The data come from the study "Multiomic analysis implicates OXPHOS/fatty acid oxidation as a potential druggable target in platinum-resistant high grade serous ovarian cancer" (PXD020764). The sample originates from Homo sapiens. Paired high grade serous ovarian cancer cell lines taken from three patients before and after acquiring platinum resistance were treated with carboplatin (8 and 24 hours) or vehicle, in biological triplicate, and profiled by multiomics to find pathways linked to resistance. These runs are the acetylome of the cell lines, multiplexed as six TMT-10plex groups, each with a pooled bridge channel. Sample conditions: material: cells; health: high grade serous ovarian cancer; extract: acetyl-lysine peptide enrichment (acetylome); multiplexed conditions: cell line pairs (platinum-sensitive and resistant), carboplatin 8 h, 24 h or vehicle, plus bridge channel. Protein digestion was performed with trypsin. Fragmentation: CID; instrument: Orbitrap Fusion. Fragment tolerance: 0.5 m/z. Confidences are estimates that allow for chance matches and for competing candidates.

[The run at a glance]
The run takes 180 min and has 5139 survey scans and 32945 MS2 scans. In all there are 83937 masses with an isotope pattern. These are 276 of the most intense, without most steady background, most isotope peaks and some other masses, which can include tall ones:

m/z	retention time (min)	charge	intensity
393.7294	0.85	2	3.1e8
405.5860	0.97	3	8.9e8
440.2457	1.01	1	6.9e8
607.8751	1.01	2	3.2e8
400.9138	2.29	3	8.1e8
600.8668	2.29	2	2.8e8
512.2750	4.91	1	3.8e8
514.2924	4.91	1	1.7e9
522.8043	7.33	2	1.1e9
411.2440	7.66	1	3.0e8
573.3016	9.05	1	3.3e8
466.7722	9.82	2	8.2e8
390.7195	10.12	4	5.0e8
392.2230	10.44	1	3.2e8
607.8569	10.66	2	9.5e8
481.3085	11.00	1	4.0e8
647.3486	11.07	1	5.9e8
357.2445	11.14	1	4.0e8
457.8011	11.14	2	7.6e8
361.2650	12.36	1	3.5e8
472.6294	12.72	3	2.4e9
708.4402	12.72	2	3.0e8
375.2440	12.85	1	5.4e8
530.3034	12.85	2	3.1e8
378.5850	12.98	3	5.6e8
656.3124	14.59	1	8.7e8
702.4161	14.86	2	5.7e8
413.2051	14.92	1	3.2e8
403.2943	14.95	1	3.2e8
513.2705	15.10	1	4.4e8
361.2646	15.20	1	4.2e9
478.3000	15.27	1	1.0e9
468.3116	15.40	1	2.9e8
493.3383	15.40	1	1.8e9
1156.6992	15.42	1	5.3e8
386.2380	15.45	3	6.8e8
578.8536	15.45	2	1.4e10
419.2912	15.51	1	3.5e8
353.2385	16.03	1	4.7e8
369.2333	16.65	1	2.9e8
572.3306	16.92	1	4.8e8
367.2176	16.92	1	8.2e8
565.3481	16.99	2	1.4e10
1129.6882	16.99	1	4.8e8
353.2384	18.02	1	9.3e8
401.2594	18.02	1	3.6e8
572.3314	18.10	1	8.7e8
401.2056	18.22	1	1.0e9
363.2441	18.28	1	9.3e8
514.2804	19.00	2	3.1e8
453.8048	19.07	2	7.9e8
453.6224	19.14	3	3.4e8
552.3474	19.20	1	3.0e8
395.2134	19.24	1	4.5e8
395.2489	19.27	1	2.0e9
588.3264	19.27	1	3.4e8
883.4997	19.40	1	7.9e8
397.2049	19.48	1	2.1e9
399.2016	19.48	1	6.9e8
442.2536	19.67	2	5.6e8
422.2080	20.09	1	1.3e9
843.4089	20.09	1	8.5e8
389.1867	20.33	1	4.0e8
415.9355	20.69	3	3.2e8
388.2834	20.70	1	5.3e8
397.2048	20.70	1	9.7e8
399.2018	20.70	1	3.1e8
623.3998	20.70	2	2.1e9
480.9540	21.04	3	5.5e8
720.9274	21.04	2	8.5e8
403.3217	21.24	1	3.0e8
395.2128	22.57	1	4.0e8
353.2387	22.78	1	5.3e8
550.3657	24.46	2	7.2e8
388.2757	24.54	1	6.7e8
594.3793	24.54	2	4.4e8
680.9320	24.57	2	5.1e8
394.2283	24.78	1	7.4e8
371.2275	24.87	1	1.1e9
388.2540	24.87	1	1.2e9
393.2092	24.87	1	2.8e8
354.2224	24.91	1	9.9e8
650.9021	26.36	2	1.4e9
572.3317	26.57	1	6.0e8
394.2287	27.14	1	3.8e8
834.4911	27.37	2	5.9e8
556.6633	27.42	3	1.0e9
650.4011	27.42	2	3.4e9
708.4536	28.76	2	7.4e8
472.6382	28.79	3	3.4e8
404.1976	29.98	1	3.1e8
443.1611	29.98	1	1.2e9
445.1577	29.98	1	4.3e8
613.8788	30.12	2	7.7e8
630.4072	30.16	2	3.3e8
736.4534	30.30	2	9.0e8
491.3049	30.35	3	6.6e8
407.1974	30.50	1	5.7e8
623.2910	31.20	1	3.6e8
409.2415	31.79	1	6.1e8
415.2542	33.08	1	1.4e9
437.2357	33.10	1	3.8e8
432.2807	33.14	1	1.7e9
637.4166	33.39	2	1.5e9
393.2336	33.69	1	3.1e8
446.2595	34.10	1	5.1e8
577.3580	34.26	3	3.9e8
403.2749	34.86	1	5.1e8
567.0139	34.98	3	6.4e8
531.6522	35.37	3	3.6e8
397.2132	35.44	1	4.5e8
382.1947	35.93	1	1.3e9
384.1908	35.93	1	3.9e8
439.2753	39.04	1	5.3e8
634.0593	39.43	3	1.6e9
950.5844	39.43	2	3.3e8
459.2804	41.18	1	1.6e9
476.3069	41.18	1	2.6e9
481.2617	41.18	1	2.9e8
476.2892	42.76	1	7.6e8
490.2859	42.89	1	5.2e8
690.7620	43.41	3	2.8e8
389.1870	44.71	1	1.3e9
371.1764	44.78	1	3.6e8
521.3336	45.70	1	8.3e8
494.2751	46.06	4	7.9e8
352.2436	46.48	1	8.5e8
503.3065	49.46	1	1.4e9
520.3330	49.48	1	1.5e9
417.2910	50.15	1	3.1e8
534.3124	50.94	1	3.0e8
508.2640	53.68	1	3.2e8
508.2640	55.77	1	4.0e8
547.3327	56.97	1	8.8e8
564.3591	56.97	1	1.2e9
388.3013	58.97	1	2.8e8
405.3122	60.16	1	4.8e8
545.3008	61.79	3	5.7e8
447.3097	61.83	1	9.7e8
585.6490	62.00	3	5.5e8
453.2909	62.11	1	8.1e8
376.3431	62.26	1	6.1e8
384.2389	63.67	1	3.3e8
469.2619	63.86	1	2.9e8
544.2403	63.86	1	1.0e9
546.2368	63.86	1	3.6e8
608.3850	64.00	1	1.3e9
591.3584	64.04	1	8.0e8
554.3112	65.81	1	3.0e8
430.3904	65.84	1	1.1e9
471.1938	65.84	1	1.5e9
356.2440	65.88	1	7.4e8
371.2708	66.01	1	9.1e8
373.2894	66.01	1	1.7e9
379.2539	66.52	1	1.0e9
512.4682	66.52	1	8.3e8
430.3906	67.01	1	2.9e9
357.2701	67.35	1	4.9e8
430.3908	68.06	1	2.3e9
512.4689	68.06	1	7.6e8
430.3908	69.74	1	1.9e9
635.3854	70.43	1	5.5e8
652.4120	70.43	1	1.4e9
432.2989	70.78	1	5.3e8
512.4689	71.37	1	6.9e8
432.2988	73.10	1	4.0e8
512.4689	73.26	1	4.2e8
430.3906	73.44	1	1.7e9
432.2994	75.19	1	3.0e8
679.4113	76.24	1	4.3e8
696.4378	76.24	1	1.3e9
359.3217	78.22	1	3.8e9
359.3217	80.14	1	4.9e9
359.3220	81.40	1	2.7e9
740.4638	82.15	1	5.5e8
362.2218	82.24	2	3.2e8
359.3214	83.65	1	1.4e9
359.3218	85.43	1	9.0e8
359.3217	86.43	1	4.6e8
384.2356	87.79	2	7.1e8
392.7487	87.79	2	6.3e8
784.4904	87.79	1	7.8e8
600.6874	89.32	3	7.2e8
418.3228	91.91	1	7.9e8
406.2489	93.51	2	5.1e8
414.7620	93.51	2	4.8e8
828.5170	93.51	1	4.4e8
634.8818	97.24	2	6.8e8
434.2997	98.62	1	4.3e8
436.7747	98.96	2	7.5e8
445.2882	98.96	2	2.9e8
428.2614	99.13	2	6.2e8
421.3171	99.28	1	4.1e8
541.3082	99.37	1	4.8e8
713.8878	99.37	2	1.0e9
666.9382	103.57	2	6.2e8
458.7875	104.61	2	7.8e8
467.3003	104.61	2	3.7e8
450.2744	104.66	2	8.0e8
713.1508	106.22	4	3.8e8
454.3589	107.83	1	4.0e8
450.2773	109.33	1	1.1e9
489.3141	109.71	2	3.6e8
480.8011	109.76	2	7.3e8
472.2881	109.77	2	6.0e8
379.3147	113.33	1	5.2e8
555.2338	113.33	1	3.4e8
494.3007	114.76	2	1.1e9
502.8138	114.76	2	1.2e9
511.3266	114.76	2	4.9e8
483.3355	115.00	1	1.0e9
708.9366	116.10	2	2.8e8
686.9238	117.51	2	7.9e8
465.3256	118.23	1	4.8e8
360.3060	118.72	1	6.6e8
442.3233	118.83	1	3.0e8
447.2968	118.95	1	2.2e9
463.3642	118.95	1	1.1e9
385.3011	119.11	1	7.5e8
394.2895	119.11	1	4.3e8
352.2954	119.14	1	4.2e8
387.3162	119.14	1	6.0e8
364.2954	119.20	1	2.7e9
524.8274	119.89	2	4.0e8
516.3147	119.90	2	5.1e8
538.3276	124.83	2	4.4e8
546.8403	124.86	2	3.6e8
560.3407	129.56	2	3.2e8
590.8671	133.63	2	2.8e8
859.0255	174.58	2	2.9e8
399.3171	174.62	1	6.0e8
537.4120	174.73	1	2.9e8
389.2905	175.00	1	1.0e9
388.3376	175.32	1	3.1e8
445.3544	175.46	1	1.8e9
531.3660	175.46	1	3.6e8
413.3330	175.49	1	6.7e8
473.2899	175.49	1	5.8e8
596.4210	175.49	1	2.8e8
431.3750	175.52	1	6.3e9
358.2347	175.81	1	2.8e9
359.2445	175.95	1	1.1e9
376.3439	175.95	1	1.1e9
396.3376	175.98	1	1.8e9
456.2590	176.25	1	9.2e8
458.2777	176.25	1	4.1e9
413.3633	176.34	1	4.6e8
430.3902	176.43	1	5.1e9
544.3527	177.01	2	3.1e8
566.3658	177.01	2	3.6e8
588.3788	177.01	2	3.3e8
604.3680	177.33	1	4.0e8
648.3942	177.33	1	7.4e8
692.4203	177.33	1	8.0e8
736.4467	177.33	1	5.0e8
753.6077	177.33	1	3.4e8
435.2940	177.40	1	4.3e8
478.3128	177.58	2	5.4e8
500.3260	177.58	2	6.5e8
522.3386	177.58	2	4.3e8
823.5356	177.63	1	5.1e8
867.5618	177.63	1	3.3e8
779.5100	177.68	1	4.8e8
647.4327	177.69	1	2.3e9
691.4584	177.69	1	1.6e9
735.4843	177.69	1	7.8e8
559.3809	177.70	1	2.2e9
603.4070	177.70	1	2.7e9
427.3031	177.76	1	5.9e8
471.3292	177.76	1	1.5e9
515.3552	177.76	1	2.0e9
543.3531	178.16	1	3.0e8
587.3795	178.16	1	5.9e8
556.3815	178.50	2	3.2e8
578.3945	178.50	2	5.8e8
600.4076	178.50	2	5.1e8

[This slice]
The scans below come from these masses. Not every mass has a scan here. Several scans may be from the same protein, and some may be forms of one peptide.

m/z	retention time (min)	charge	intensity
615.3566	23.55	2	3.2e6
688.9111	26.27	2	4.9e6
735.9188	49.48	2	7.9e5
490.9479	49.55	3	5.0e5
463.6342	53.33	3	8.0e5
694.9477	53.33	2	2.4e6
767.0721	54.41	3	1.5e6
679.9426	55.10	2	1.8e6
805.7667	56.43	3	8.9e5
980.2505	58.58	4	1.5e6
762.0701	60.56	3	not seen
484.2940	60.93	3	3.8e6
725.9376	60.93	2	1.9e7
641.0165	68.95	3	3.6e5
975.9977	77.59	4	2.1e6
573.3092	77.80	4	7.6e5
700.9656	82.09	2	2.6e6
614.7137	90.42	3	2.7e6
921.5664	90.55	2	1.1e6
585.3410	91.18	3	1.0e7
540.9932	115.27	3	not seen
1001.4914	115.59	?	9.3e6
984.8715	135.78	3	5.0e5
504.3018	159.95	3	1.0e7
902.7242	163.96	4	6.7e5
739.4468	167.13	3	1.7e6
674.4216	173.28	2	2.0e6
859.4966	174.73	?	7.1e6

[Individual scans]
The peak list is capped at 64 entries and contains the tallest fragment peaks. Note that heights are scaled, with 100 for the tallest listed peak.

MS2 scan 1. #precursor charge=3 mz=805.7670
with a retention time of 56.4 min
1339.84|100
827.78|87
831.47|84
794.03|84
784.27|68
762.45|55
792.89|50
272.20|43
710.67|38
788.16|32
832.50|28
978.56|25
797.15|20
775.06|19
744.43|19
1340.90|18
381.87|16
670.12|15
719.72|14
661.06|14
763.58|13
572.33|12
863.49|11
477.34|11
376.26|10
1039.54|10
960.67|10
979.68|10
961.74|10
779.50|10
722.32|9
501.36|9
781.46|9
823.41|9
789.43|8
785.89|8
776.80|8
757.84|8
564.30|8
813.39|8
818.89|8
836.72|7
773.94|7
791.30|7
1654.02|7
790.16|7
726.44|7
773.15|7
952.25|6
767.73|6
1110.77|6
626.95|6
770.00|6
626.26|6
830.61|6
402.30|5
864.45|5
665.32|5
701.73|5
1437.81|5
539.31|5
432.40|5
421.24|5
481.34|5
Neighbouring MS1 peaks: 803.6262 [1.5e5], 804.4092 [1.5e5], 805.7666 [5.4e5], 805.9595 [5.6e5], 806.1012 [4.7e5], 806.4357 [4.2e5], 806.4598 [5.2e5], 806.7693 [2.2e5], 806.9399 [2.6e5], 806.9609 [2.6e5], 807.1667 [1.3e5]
Interpreted peaks:
376.26,y1 +K(+229.16)
477.34,y2 +T
564.30,y3 +S
665.32,y4 +T
762.45,y5 +P
381.87,y5^2
863.49,y6 +T
432.40,y6^2
978.56,y7 +D
539.31,y8^2 +V
792.89,y13^2
836.72,y14^2 +S
831.47,b5
626.26,b9^2
670.12,b10^2 +S
1437.81,b11 +V
719.72,b11^2
776.80,b12^2 +D
827.78,b13^2 +T
726.44,b4-H2O
813.39,b5-H2O
661.06,b10-H2O^2
710.67,b11-H2O^2
744.43,b4 or y12^2
763.58,y5 M+1
832.50,b5 M+1
864.45,y6 M+1
979.68,y7 M+1
Best hit: (+229.16)-IAC(+57.02)K(+42.01)SPPPESVDTPTSTK(+229.16)
Confidence in the match: 99%

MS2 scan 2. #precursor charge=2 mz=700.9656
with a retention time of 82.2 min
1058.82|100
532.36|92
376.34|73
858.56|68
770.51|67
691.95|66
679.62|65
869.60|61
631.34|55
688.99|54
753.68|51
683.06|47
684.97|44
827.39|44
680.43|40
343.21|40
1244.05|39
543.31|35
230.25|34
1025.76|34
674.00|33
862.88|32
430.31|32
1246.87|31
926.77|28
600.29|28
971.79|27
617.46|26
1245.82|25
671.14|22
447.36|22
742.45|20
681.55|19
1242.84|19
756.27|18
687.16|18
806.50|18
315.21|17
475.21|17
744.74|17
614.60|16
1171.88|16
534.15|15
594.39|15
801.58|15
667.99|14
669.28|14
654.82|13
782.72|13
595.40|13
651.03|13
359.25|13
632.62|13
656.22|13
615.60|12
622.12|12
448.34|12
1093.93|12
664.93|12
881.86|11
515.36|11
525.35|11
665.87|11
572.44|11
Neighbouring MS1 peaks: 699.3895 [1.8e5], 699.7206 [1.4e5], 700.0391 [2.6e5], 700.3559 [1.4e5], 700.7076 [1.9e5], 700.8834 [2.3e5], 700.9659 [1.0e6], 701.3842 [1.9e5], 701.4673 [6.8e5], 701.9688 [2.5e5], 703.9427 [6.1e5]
Interpreted peaks:
376.34,y1 +K(+229.16)
475.21,y2 +V
532.36,y3 +G
631.34,y4 +V
801.58,y5 +K(+42.01)
858.56,y6 +G
971.79,y7 +L
1058.82,y8 +S
343.21,b1 +(+229.16)-I
430.31,b2 +S
543.31,b3 +L
600.29,b4 +G
770.51,b5 +K(+42.01)
869.60,b6 +V
926.77,b7 +G
1025.76,b8 +V
359.25,y1-NH3
525.35,b3-H2O
315.21,a1
515.36,a3 or y3-NH3
691.95,prec-H2O^2
Best hit: (+229.16)-ISLGK(+42.01)VGVK(+229.16)
Confidence in the match: 99%

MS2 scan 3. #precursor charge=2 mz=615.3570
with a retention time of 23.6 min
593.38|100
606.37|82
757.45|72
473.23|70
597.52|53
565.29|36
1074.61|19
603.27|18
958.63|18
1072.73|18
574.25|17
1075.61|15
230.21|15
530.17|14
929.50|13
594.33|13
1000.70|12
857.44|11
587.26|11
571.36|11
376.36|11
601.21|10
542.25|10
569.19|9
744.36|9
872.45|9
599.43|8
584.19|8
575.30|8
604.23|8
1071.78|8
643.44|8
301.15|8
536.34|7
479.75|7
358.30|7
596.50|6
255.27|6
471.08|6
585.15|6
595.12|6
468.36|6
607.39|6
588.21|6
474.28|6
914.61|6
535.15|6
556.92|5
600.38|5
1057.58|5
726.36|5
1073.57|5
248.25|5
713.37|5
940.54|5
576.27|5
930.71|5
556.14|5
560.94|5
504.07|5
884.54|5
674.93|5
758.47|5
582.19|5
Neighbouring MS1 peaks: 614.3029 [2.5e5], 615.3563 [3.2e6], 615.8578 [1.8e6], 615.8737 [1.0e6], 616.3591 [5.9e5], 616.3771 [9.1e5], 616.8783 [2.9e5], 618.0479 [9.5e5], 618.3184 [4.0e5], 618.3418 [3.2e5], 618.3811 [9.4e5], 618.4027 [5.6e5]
Interpreted peaks:
587.26,y5
757.45,y6 +K(+42.01)
872.45,y7 +D
929.50,y8 +G
301.15,b1 +(+229.16)-A
358.30,b2 +G
473.23,b3 +D
643.44,b4 +K(+42.01)
744.36,b5 +T
857.44,b6 +L
958.63,b7 +T
468.36,y4-H2O
726.36,b5-H2O
940.54,b7-H2O
606.37,prec-H2O^2
474.28,b3 M+1
758.47,y6 M+1
Best hit: (+229.16)-AGDK(+42.01)TLTPR
Confidence in the match: 99%

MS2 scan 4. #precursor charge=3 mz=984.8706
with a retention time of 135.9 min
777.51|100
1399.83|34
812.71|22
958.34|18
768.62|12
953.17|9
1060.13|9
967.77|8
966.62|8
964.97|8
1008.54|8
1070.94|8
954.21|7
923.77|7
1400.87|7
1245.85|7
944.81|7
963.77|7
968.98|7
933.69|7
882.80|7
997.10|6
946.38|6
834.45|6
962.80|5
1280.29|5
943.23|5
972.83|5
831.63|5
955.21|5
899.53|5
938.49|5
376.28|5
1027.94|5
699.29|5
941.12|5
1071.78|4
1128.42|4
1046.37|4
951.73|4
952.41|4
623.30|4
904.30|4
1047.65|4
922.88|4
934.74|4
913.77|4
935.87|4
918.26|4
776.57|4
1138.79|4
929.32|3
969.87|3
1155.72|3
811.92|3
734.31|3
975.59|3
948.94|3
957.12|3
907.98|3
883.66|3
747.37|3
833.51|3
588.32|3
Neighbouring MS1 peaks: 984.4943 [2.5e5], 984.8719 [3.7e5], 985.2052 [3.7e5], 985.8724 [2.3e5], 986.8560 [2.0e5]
Interpreted peaks:
376.28,y1 +K(+229.16)
834.45,y5
933.69,y6 +V
1047.65,y7 +N
1245.85,y9 +PT
777.51,y12^2 +PPN
899.53,y14^2 +DE
812.71,b5
1155.72,b8 +PVF
1399.83,b10 +DE
1060.13,b17^2
768.62,y12-H2O^2
964.97,y15-NH3^2
1138.79,b8-NH3
934.74,y6 M+1
1400.87,b10 M+1
Best hit: (+229.16)-GEK(+42.01)ILPVFDEPPNPTNVEESLK(+229.16)
Confidence in the match: 90%

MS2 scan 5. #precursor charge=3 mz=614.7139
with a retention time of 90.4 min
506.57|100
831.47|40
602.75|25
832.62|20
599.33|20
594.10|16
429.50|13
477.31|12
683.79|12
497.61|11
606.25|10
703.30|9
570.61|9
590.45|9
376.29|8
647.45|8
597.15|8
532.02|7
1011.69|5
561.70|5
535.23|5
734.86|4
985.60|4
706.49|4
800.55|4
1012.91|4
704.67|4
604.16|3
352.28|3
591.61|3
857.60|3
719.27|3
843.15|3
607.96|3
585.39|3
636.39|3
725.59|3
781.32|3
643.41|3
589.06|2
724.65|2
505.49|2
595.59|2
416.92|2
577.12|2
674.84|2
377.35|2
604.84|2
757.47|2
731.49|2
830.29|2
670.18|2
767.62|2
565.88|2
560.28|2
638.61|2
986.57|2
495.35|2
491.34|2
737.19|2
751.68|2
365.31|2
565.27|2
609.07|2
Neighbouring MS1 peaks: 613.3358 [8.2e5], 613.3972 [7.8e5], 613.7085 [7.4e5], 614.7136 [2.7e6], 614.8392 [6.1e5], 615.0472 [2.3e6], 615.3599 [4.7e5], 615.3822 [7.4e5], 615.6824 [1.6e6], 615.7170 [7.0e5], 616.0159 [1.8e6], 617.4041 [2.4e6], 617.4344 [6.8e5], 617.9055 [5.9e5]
Interpreted peaks:
376.29,y1 +K(+229.16)
477.31,y2 +T
647.45,y3 +K(+42.01)
857.60,y5 +PI
429.50,y5^2
1011.69,y7 +PG
506.57,y7^2
570.61,y8^2 +Q
491.34,b2 +(+229.16)-FN
590.45,b3 +V
703.30,b4 +I
831.47,b5 +Q
985.60,b7 +PG
683.79,b10^2 +PIK(+42.01)
591.61,b3 M+1
832.62,b5 M+1
986.57,b7 M+1
Best hit: (+229.16)-FNVIQPGPIK(+42.01)TK(+229.16)
Confidence in the match: 99%

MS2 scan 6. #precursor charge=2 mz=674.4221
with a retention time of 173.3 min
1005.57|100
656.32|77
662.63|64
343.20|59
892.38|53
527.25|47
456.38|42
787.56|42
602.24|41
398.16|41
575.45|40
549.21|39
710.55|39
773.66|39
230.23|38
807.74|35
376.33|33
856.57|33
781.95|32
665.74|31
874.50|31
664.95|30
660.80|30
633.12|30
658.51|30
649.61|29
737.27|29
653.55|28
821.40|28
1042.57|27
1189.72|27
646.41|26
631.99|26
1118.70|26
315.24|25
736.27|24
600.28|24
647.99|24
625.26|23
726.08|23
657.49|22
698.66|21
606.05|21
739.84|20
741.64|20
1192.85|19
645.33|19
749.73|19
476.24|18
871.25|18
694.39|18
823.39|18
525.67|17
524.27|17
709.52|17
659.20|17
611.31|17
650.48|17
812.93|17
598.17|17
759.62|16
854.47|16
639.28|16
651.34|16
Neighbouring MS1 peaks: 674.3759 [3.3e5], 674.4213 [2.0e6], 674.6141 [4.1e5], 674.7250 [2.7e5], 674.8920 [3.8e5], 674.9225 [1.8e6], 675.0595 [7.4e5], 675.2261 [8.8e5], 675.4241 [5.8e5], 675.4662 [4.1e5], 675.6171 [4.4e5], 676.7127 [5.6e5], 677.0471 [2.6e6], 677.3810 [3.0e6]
Interpreted peaks:
821.40,y6
892.38,y7 +A
1005.57,y8 +I
343.20,b1 +(+229.16)-I
456.38,b2 +I
527.25,b3 +A
787.56,b5 +FI
874.50,b6 +S
856.57,b6-H2O
1042.57,b7-H2O
315.24,a1
665.74,prec-H2O^2
Best hit: (+229.16)-IIAFISWLR
Confidence in the match: 98%

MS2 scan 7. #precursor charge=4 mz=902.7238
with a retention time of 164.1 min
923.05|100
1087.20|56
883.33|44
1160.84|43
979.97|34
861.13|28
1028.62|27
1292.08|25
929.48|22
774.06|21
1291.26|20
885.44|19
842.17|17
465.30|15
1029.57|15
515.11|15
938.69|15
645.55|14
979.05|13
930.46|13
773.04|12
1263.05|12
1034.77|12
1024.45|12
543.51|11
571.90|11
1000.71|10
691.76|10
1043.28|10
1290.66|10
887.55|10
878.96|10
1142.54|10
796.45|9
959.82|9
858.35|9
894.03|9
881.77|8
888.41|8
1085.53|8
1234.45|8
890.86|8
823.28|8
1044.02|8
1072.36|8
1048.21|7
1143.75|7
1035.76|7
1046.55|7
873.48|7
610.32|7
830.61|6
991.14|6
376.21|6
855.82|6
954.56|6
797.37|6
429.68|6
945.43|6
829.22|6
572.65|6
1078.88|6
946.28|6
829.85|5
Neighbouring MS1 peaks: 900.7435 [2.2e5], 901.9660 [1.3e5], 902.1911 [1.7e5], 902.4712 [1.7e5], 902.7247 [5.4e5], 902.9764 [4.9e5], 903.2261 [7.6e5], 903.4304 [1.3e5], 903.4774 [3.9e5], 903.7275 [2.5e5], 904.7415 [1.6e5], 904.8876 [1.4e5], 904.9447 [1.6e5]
Interpreted peaks:
376.21,y1 +K(+229.16)
610.32,y3 +AY
796.45,y4 +W
1046.55,y6 +HL
773.04,y10^2
979.05,y14^2
1043.28,y15^2 +Q
774.06,y17^3 +FS
842.17,y19^3 +GF
1290.66,y20^2 +G
861.13,y20^3
858.35,b5
929.48,b6 +A
1085.53,b8 +VG
1142.54,b9 +G
883.33,b14^2
894.03,y21^3 or y12^2
1028.62,b7 or y6-H2O
797.37,y4 M+1
930.46,b6 M+1
Best hit: (+229.16)-QENQEAVGGFFSQIGELYVVHHLWAYK(+229.16)
Confidence in the match: 99%

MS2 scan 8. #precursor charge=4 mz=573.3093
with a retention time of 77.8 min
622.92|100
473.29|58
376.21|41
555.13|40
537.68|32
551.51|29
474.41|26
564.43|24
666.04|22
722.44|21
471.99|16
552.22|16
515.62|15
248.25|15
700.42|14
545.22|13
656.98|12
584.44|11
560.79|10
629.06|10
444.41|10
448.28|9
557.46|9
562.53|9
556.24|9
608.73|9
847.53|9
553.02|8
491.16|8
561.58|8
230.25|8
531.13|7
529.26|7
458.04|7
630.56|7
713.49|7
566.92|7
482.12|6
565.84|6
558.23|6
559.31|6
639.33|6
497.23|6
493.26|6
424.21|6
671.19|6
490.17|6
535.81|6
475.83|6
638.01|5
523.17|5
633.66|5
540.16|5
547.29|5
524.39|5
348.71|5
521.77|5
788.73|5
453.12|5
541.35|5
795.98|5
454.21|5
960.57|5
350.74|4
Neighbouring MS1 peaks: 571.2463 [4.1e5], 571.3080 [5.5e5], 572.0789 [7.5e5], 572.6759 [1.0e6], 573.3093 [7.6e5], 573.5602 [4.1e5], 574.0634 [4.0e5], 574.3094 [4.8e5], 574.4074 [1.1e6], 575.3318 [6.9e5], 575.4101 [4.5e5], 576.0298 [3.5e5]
Interpreted peaks:
376.21,y1 +K(+229.16)
490.17,y2 +N
584.44,y8^2
666.04,y9^2 +Y
444.41,y9^3
722.44,y10^2 +L
795.98,y11^2 +F
700.42,b5
847.53,b6 +F
960.57,b7 +L
562.53,b8^2 +Y
473.29,y2-NH3
656.98,y9-H2O^2
Best hit: (+229.16)-ATLNAFLYHMGQHSNK(+229.16)
Confidence in the match: 90%

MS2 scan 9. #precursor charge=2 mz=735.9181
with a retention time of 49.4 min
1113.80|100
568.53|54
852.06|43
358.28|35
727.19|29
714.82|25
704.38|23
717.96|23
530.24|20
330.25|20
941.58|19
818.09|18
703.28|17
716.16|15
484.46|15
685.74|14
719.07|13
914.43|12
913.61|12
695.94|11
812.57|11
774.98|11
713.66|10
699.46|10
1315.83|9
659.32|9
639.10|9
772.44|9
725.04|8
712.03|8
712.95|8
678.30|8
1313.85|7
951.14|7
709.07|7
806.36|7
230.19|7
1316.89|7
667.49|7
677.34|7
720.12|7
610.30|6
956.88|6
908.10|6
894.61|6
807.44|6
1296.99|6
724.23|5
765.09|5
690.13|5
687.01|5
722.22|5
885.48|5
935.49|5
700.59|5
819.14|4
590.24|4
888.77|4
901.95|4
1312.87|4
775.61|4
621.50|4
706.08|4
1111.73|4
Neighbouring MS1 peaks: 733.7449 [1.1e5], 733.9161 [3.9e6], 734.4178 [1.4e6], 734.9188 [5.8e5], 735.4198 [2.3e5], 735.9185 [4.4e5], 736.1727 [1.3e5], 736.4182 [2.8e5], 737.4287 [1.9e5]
Interpreted peaks:
530.24,y4
659.32,y5 +E
772.44,y6 +L
885.48,y7 +I
1113.80,y9 +PM
358.28,b1 +(+229.16)-Q
699.46,b4 +PMI
812.57,b5 +L
941.58,b6 +E
1111.73,b7 +K(+42.01)
330.25,a1
913.61,a6
727.19,prec-H2O^2
700.59,b4 M+1
Best hit: (+229.16)-QPMILEK(+42.01)GQR
Confidence in the match: 99%

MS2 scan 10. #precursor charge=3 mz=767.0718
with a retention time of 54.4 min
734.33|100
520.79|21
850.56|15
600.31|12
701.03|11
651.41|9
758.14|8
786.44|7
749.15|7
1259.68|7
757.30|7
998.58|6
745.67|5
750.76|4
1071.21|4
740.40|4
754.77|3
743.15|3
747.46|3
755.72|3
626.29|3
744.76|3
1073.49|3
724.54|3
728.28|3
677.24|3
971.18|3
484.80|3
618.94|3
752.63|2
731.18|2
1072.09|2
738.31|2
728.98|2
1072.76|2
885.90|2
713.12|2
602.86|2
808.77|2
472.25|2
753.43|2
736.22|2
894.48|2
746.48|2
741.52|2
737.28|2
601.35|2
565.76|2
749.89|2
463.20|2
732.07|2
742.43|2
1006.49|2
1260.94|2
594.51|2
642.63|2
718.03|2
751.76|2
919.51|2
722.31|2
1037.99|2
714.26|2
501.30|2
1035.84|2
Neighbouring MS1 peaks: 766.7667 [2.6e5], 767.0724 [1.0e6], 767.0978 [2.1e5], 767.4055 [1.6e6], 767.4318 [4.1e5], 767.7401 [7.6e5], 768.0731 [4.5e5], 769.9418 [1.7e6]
Interpreted peaks:
600.31,y5
786.44,y7 +AD
1259.68,y11
740.40,b5
651.41,b10^2
850.56,b14^2
885.90,b15^2 +A
971.18,b16^2 +K(+42.01)
520.79,b8^2 or y14^3
601.35,y5 M+1
741.52,b5 M+1
Best hit: (+229.16)-GTVRPANDFNPDADAK(+42.01)ALR
Confidence in the match: 99%

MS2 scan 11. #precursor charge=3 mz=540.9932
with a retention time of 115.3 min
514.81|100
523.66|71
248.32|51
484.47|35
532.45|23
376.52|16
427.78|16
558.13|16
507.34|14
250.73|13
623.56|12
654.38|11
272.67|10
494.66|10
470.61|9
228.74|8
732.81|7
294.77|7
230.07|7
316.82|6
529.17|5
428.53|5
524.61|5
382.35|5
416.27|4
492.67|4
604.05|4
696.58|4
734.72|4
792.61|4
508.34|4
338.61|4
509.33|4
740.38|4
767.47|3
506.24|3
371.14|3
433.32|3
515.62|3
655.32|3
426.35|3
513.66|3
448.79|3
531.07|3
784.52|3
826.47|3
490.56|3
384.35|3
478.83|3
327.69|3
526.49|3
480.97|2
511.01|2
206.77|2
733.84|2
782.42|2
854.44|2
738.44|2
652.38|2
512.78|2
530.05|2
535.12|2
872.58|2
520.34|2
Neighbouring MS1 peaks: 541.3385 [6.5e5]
Interpreted peaks:
376.52,y1 +K(+229.16)
507.34,y2 +M
654.38,y3 +F
767.47,y4 +L
854.44,b5
427.78,b5^2
484.47,b6^2 +L
558.13,b7^2 +F
623.56,b8^2 +M
508.34,y2 M+1
655.32,y3 M+1
Best hit: (+229.16)-HNFLLLFMK(+229.16)
Confidence in the match: 85%

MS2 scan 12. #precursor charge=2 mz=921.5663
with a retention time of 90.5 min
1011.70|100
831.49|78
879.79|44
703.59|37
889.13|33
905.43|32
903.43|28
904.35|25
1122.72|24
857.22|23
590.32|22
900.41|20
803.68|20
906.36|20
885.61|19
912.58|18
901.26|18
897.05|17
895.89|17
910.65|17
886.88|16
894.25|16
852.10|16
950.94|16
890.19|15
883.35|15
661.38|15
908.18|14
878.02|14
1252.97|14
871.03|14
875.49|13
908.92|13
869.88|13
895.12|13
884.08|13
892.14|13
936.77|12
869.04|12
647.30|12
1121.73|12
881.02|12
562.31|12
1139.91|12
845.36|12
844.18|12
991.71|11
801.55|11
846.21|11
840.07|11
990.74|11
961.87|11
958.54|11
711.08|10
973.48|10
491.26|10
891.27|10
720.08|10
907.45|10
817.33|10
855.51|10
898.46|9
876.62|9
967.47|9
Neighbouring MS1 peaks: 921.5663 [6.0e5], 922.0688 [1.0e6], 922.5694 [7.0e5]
The same neutral mass as scan 5, in a different charge state and at about the same time. Recurring here: scan 5's b2, b3, b4, b5, y3 and y7.
Interpreted peaks:
647.30,y3 +K(+42.01)TK(+229.16)
1011.70,y7
1252.97,y9 +IQ
491.26,b2 +(+229.16)-FN
590.32,b3 +V
703.59,b4 +I
831.49,b5 +Q
967.47,b7-H2O
562.31,a3
912.58,prec-H2O^2
Best hit: (+229.16)-FNVIQPGPIK(+42.01)TK(+229.16)
Confidence in the match: 99%

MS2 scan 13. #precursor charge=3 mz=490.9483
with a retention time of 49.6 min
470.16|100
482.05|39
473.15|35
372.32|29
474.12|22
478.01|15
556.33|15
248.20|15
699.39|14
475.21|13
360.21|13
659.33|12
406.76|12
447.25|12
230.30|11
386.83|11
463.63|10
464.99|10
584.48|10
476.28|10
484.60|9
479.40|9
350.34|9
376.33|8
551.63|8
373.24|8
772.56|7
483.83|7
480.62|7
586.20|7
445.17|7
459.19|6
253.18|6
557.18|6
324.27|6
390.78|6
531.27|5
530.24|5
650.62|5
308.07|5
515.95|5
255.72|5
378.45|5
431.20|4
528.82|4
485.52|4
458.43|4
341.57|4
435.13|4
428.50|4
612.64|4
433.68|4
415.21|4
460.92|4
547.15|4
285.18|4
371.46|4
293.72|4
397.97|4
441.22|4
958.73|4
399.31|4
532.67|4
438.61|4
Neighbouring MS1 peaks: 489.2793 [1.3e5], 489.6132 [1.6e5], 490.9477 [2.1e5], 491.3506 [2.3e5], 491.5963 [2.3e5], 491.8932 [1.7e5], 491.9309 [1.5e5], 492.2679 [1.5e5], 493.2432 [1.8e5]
Same neutral mass as scan 9, at another charge and at about the same time. Shared peaks include that scan's b4, y4, y5 and y6.
Interpreted peaks:
360.21,y3 +GQR
530.24,y4 +K(+42.01)
659.33,y5 +E
772.56,y6 +L
386.83,y6^2
586.20,b3 +(+229.16)-QPM
699.39,b4 +I
350.34,b4^2
406.76,b5^2 +L
556.33,b7^2 +EK(+42.01)
285.18,y2-H2O
Best hit: (+229.16)-QPMILEK(+42.01)GQR
Confidence in the match: 99%

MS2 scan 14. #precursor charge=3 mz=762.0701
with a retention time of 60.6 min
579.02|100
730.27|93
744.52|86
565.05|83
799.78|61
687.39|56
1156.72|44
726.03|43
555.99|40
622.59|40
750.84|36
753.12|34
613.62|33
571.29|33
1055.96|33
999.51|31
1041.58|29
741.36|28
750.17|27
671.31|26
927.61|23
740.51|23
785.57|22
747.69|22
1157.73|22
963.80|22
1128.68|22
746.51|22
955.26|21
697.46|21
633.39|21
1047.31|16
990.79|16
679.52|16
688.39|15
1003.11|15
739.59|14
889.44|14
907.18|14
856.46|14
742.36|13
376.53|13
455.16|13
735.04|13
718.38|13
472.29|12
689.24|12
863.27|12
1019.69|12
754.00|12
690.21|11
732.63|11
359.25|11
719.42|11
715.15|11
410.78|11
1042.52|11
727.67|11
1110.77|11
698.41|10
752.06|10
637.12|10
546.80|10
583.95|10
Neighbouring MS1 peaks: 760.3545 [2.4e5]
Interpreted peaks:
359.25,y3 +ALR
472.29,y4 +L
889.44,y7 +C(+57.02)QE
1156.72,y9 +PK(+42.01)
579.02,y9^2
622.59,y10^2 +S
679.52,y11^2 +N
715.15,y12^2 +A
571.29,b3 +(+229.16)-NIN
856.46,b6 +PST
927.61,b7 +A
1041.58,b8 +N
1128.68,b9 +S
565.05,b9^2
613.62,b10^2 +P
907.18,b14^2
963.80,b15^2 +L
1055.96,b17^2 +AL
555.99,b9-H2O^2
1042.52,b8 M+1
1157.73,y9 M+1
Best hit: (+229.16)-NINPSTANSPK(+42.01)C(+57.02)QELALR
Confidence in the match: 99%

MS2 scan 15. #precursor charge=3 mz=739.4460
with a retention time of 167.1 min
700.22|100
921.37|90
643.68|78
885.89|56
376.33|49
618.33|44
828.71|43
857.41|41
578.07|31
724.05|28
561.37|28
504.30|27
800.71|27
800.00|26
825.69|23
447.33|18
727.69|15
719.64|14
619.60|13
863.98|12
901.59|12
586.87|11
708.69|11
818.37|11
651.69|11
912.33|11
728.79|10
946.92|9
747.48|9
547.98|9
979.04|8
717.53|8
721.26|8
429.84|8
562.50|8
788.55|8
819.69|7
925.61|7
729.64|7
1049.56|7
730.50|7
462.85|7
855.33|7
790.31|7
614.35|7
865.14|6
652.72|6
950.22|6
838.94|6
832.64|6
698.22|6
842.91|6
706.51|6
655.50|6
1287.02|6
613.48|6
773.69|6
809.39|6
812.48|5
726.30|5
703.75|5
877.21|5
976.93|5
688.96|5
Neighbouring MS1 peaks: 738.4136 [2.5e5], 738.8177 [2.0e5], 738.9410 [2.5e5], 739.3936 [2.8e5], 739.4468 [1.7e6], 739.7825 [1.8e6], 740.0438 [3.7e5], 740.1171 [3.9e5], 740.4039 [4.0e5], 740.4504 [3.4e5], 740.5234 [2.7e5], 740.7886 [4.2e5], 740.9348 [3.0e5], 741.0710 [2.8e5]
Interpreted peaks:
376.33,y1 +K(+229.16)
447.33,y2 +A
504.30,y3 +G
561.37,y4 +G
618.33,y5 +G
747.48,y6 +E
818.37,y7 +A
717.53,b5
788.55,b6 +A
901.59,b7 +I
586.87,b9^2 +TK(+42.01)
643.68,b10^2 +I
700.22,b11^2 +L
800.00,b13^2 +AE
828.71,b14^2 +G
857.41,b15^2 +G
885.89,b16^2 +G
921.37,b17^2 +A
578.07,b9-H2O^2
912.33,b17-H2O^2
562.50,y4 M+1
Best hit: (+229.16)-TTLTAAITK(+42.01)ILAEGGGAK(+229.16)
Confidence in the match: 99%

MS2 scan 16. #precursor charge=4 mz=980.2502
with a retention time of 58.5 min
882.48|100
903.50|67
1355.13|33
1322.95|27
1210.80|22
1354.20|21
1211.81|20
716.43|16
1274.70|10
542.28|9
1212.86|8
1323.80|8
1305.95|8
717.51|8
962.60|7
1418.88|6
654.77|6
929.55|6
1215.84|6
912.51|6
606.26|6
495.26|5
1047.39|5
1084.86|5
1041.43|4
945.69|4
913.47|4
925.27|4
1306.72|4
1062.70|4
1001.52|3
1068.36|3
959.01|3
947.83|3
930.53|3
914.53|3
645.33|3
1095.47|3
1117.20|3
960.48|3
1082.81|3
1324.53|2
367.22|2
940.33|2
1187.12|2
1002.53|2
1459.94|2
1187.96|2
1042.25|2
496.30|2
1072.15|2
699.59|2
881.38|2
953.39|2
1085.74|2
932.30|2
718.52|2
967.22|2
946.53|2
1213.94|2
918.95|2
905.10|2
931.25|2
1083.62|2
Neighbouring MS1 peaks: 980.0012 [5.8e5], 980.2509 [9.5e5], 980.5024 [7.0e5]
Interpreted peaks:
960.48,y18^2
1305.95,y25^2
1354.20,y26^2 +P
645.33,b4
716.43,b5 +A
912.51,b7 +PV
1082.81,b8 +K(+42.01)
542.28,b8^2
1210.80,b9 +Q
1001.52,y8-H2O
717.51,b5 M+1
913.47,b7 M+1
1002.53,y8-H2O M+1
1083.62,b8 M+1
1211.81,b9 M+1
Best hit: (+229.16)-ISQSAPVK(+42.01)QPPPLAPQSPQGGVM(+15.99)GGSNSNQQQQMR with an M+1 precursor
Confidence in the match: 65%
Could also be: (+229.16)-ISQSAPVK(+42.01)QPPPLAPQSPQGGVMGGSNSNQQQQM(+15.99)R with an M+1 precursor, 5%
Too few site-determining ions to place the modification firmly.

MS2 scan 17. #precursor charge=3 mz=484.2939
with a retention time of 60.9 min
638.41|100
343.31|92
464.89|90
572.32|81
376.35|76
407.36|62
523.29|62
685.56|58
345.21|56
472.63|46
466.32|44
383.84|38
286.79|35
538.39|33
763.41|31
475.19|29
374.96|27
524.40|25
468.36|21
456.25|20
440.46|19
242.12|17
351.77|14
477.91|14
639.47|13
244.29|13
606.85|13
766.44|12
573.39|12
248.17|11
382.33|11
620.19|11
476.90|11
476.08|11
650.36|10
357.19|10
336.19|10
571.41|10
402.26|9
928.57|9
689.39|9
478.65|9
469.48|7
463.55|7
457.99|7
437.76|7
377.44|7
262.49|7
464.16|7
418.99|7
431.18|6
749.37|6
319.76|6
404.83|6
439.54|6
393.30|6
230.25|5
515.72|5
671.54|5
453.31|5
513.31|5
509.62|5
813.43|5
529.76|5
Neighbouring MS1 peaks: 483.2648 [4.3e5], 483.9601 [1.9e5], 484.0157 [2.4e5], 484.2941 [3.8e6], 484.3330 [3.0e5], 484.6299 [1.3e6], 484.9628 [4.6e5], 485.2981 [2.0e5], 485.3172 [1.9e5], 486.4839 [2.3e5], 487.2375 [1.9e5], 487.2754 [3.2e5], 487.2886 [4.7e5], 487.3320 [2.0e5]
Interpreted peaks:
376.35,y1 +K(+229.16)
523.29,y2 +F
638.41,y3 +D
319.76,y3^2
766.44,y4 +Q
383.84,y4^2
440.46,y5^2 +L
402.26,b2 +(+229.16)-TA
572.32,b3 +K(+42.01)
286.79,b3^2
685.56,b4 +L
343.31,b4^2
813.43,b5 +Q
407.36,b5^2
928.57,b6 +D
464.89,b6^2
538.39,b7^2 +F
478.65,prec-H2O^3
377.44,y1 M+1
524.40,y2 M+1
573.39,b3 M+1
639.47,y3 M+1
Best hit: (+229.16)-TAK(+42.01)LQDFK(+229.16)
Confidence in the match: 99%

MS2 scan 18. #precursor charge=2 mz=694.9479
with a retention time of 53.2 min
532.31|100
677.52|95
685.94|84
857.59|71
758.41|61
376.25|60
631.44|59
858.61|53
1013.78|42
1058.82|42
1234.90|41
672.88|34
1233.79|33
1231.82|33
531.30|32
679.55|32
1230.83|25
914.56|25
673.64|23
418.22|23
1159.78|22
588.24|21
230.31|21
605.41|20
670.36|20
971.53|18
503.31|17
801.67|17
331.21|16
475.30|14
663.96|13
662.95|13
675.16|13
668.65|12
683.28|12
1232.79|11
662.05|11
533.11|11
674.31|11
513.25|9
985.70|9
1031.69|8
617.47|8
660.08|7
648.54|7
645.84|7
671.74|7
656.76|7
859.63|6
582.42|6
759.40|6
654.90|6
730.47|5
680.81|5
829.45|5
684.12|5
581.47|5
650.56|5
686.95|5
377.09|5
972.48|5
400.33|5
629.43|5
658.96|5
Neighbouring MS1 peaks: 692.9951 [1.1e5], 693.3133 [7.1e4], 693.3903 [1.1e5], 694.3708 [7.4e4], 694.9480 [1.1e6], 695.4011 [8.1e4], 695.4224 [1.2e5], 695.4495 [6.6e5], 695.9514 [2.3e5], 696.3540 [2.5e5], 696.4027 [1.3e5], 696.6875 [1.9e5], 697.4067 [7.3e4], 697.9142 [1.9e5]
Interpreted peaks:
376.25,y1 +K(+229.16)
475.30,y2 +V
532.31,y3 +G
631.44,y4 +V
801.67,y5 +K(+42.01)
971.53,y7 +LG
1058.82,y8 +S
331.21,b1 +(+229.16)-T
418.22,b2 +S
531.30,b3 +L
588.24,b4 +G
758.41,b5 +K(+42.01)
857.59,b6 +V
914.56,b7 +G
400.33,b2-H2O
513.25,b3-H2O
503.31,a3
730.47,a5
829.45,a6
685.94,prec-H2O^2
377.09,y1 M+1
533.11,y3 M+1
759.40,b5 M+1
972.48,y7 M+1
Best hit: (+229.16)-TSLGK(+42.01)VGVK(+229.16)
Confidence in the match: 99%

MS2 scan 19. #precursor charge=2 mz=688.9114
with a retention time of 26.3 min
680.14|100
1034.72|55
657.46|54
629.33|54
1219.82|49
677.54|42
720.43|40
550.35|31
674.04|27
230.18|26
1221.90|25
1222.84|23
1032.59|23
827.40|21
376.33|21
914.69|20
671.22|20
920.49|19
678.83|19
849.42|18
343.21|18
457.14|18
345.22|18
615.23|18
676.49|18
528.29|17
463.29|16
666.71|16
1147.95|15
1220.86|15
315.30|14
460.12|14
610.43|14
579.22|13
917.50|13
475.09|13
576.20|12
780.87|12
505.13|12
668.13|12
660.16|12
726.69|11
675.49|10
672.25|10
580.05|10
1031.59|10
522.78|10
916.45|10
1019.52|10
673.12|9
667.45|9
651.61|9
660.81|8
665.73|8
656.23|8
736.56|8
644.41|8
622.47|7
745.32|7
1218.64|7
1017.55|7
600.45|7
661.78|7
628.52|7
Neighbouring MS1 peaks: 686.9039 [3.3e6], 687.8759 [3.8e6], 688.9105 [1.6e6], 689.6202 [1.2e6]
Interpreted peaks:
376.33,y1 +K(+229.16)
463.29,y2 +S
550.35,y3 +S
720.43,y4 +K(+42.01)
849.42,y5 +E
920.49,y6 +A
1034.72,y7 +N
343.21,b1 +(+229.16)-I
457.14,b2 +N
528.29,b3 +A
657.46,b4 +E
827.40,b5 +K(+42.01)
914.69,b6 +S
1017.55,y7-NH3
315.30,a1
680.14,prec-H2O^2
Best hit: (+229.16)-INAEK(+42.01)SSK(+229.16)
Confidence in the match: 99%

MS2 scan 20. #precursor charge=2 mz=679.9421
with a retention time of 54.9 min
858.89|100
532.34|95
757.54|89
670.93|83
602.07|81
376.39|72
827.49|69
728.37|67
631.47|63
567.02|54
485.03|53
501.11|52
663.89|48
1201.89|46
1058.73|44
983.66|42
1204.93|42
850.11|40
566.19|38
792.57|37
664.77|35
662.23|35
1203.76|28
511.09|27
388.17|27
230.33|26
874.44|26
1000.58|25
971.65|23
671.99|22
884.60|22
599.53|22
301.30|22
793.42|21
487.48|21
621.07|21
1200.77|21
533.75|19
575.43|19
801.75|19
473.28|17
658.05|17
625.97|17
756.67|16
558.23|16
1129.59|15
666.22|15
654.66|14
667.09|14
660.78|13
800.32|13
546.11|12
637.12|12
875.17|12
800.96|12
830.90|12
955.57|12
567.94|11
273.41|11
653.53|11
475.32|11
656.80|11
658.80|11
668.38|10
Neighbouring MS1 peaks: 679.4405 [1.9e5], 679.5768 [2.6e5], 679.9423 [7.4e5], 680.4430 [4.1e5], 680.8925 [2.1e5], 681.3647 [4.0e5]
Interpreted peaks:
376.39,y1 +K(+229.16)
475.32,y2 +V
532.34,y3 +G
631.47,y4 +V
801.75,y5 +K(+42.01)
971.65,y7 +LG
1058.73,y8 +S
301.30,b1 +(+229.16)-A
388.17,b2 +S
501.11,b3 +L
558.23,b4 +G
728.37,b5 +K(+42.01)
827.49,b6 +V
884.60,b7 +G
983.66,b8 +V
273.41,a1
473.28,a3
670.93,prec-H2O^2
Best hit: (+229.16)-ASLGK(+42.01)VGVK(+229.16)
Confidence in the match: 99%

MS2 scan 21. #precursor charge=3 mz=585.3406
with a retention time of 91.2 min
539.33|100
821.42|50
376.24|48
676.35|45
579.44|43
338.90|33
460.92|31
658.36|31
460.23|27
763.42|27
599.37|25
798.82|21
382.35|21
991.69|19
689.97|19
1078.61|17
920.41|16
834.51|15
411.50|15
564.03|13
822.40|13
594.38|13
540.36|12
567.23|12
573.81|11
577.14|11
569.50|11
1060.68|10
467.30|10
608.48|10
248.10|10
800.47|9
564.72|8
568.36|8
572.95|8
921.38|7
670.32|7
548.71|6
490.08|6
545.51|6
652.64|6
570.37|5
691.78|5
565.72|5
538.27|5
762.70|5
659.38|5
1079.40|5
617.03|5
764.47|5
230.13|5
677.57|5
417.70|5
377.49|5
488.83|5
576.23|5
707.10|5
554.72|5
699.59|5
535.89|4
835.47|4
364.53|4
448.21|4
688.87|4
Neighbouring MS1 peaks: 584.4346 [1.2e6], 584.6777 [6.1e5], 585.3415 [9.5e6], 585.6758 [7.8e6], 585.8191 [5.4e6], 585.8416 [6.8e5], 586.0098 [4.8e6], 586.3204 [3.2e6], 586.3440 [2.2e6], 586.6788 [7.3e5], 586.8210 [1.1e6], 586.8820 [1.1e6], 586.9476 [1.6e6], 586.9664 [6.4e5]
Interpreted peaks:
376.24,y1 +K(+229.16)
539.33,y2 +Y
676.35,y3 +H
338.90,y3^2
763.42,y4 +S
382.35,y4^2
834.51,y5 +A
417.70,y5^2
467.30,y6^2 +V
548.71,y7^2 +Y
658.36,b4
821.42,b5 +Y
411.50,b5^2
920.41,b6 +V
460.92,b6^2
991.69,b7 +A
1078.61,b8 +S
608.48,b9^2 +H
689.97,b10^2 +Y
599.37,b9-H2O^2
579.44,prec-H2O^3
540.36,y2 M+1
764.47,y4 M+1
822.40,b5 M+1
835.47,y5 M+1
921.38,b6 M+1
Best hit: (+229.16)-LMALYVASHYK(+229.16)
Confidence in the match: 99%

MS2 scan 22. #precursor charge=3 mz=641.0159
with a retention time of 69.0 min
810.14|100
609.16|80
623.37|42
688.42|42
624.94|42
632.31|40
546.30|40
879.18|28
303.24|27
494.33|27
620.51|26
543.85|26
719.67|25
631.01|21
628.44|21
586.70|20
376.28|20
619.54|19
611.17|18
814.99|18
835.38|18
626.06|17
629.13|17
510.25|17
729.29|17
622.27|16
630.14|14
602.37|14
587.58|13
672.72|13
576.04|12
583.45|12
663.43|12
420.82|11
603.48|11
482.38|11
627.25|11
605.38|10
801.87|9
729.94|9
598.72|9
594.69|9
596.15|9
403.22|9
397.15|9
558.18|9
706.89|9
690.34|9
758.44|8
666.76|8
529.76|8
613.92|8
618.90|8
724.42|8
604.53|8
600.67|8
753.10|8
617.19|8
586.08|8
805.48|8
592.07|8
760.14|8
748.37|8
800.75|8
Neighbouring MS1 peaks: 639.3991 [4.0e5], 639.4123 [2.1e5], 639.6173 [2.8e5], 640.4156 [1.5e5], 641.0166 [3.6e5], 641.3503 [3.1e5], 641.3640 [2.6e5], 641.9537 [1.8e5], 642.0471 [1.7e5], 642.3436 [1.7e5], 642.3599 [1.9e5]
Interpreted peaks:
303.24,y2 +QR
546.30,y4 +QD
748.37,y6 +SD
835.38,y7 +S
628.44,b3 +(+229.16)-RLE
420.82,b5^2 +IV
543.85,b7^2 +FV
631.01,b9^2 +SS
688.42,b10^2 +D
810.14,b12^2 +QD
482.38,b2-NH3
Best hit: (+229.16)-RLEIVFVSSDQDQR
Confidence in the match: 99%

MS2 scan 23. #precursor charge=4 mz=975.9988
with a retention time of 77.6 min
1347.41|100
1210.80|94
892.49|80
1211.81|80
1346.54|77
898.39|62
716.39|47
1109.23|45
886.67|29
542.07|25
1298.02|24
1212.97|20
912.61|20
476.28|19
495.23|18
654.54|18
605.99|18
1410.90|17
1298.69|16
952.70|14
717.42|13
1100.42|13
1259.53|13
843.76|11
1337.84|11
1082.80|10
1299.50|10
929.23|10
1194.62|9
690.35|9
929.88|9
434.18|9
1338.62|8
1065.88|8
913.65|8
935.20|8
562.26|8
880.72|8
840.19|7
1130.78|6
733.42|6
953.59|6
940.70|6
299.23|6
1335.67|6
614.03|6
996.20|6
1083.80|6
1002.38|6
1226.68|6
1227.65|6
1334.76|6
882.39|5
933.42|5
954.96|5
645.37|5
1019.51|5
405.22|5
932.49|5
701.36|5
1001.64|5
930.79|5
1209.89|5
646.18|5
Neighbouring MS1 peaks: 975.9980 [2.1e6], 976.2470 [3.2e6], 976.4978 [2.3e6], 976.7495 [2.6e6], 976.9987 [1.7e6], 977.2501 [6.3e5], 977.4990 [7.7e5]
Interpreted peaks:
434.18,y3 +QMR
562.26,y4 +Q
690.35,y5 +Q
932.49,y7 +NQ
1019.51,y8 +S
1334.76,y12
733.42,y13^2 +M
840.19,y16^2 +GGV
952.70,y18^2 +PQ
996.20,y19^2 +S
1298.02,y25^2
1346.54,y26^2 +P
645.37,b4
716.39,b5 +A
912.61,b7 +PV
1082.80,b8 +K(+42.01)
542.07,b8^2
1210.80,b9 +Q
605.99,b9^2
654.54,b10^2 +P
843.76,b14^2
892.49,b15^2 +P
1001.64,y8-H2O
1259.53,y11-H2O
1209.89,b22-H2O^2
717.42,b5 M+1
913.65,b7 M+1
1083.80,b8 M+1
1211.81,b9 M+1
Best hit: (+229.16)-ISQSAPVK(+42.01)QPPPLAPQSPQGGVMGGSNSNQQQQMR
Confidence in the match: 99%

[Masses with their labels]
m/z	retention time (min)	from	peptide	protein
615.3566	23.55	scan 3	(+229.16)-AGDK(+42.01)TLTPR	MKI67
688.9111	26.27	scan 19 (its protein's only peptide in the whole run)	(+229.16)-INAEK(+42.01)SSK(+229.16)	DPY30 (rests on one peptide)
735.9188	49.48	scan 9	(+229.16)-QPMILEK(+42.01)GQR	TUFM
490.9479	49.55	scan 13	(+229.16)-QPMILEK(+42.01)GQR	TUFM
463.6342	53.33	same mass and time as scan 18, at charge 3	(+229.16)-TSLGK(+42.01)VGVK(+229.16)	MKI67
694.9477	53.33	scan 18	(+229.16)-TSLGK(+42.01)VGVK(+229.16)	MKI67
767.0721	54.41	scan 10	(+229.16)-GTVRPANDFNPDADAK(+42.01)ALR	ANXA6
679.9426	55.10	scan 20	(+229.16)-ASLGK(+42.01)VGVK(+229.16)	MKI67
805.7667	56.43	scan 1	(+229.16)-IAC(+57.02)K(+42.01)SPPPESVDTPTSTK(+229.16)	MKI67
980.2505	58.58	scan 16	(+229.16)-ISQSAPVK(+42.01)QPPPLAPQSPQGGVM(+15.99)GGSNSNQQQQMR with an M+1 precursor (uncertain)	YAP1, if the peptide is right
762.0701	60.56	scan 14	(+229.16)-NINPSTANSPK(+42.01)C(+57.02)QELALR	YAP1
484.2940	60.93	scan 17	(+229.16)-TAK(+42.01)LQDFK(+229.16)	SHMT2
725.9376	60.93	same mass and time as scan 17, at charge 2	(+229.16)-TAK(+42.01)LQDFK(+229.16)	SHMT2
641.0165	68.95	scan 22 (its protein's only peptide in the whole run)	(+229.16)-RLEIVFVSSDQDQR	NXN (rests on one peptide)
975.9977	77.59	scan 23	(+229.16)-ISQSAPVK(+42.01)QPPPLAPQSPQGGVMGGSNSNQQQQMR	YAP1
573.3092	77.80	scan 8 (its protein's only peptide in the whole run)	(+229.16)-ATLNAFLYHMGQHSNK(+229.16)	ATAD3B (rests on one peptide)
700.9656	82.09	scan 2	(+229.16)-ISLGK(+42.01)VGVK(+229.16)	MKI67
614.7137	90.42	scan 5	(+229.16)-FNVIQPGPIK(+42.01)TK(+229.16)	DECR1
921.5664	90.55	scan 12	(+229.16)-FNVIQPGPIK(+42.01)TK(+229.16)	DECR1
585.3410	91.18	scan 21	(+229.16)-LMALYVASHYK(+229.16)	NAT10
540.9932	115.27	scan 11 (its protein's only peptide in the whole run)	(+229.16)-HNFLLLFMK(+229.16)	MTCL2 (rests on one peptide)
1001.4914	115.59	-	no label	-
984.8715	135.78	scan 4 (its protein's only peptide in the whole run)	(+229.16)-GEK(+42.01)ILPVFDEPPNPTNVEESLK(+229.16)	TMOD3 (rests on one peptide)
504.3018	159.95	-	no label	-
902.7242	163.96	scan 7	(+229.16)-QENQEAVGGFFSQIGELYVVHHLWAYK(+229.16)	NIPSNAP1
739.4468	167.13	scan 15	(+229.16)-TTLTAAITK(+42.01)ILAEGGGAK(+229.16)	TUFM
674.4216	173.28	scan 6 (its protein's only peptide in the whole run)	(+229.16)-IIAFISWLR	SEC24A (rests on one peptide)
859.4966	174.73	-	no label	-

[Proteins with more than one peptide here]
- Scans 1, 2, 3, 18 and 20: 5 peptides of Proliferation marker protein Ki-67 (MKI67, P46013). These scans cover residues 385-393, 1027-1035, 1127-1144, 1635-1643 and 2001-2009 of its 3256 residues.
- Scans 9, 13 and 15: 2 peptides of Elongation factor Tu, mitochondrial (TUFM, P49411). These scans cover residues 74-91 and 415-424 of its 455 residues.
- Scans 14 and 23: 2 peptides of Transcriptional coactivator YAP1 (YAP1, P46937). These scans cover residues 273-307 and 332-349 of its 504 residues. Scan 16 may belong here too.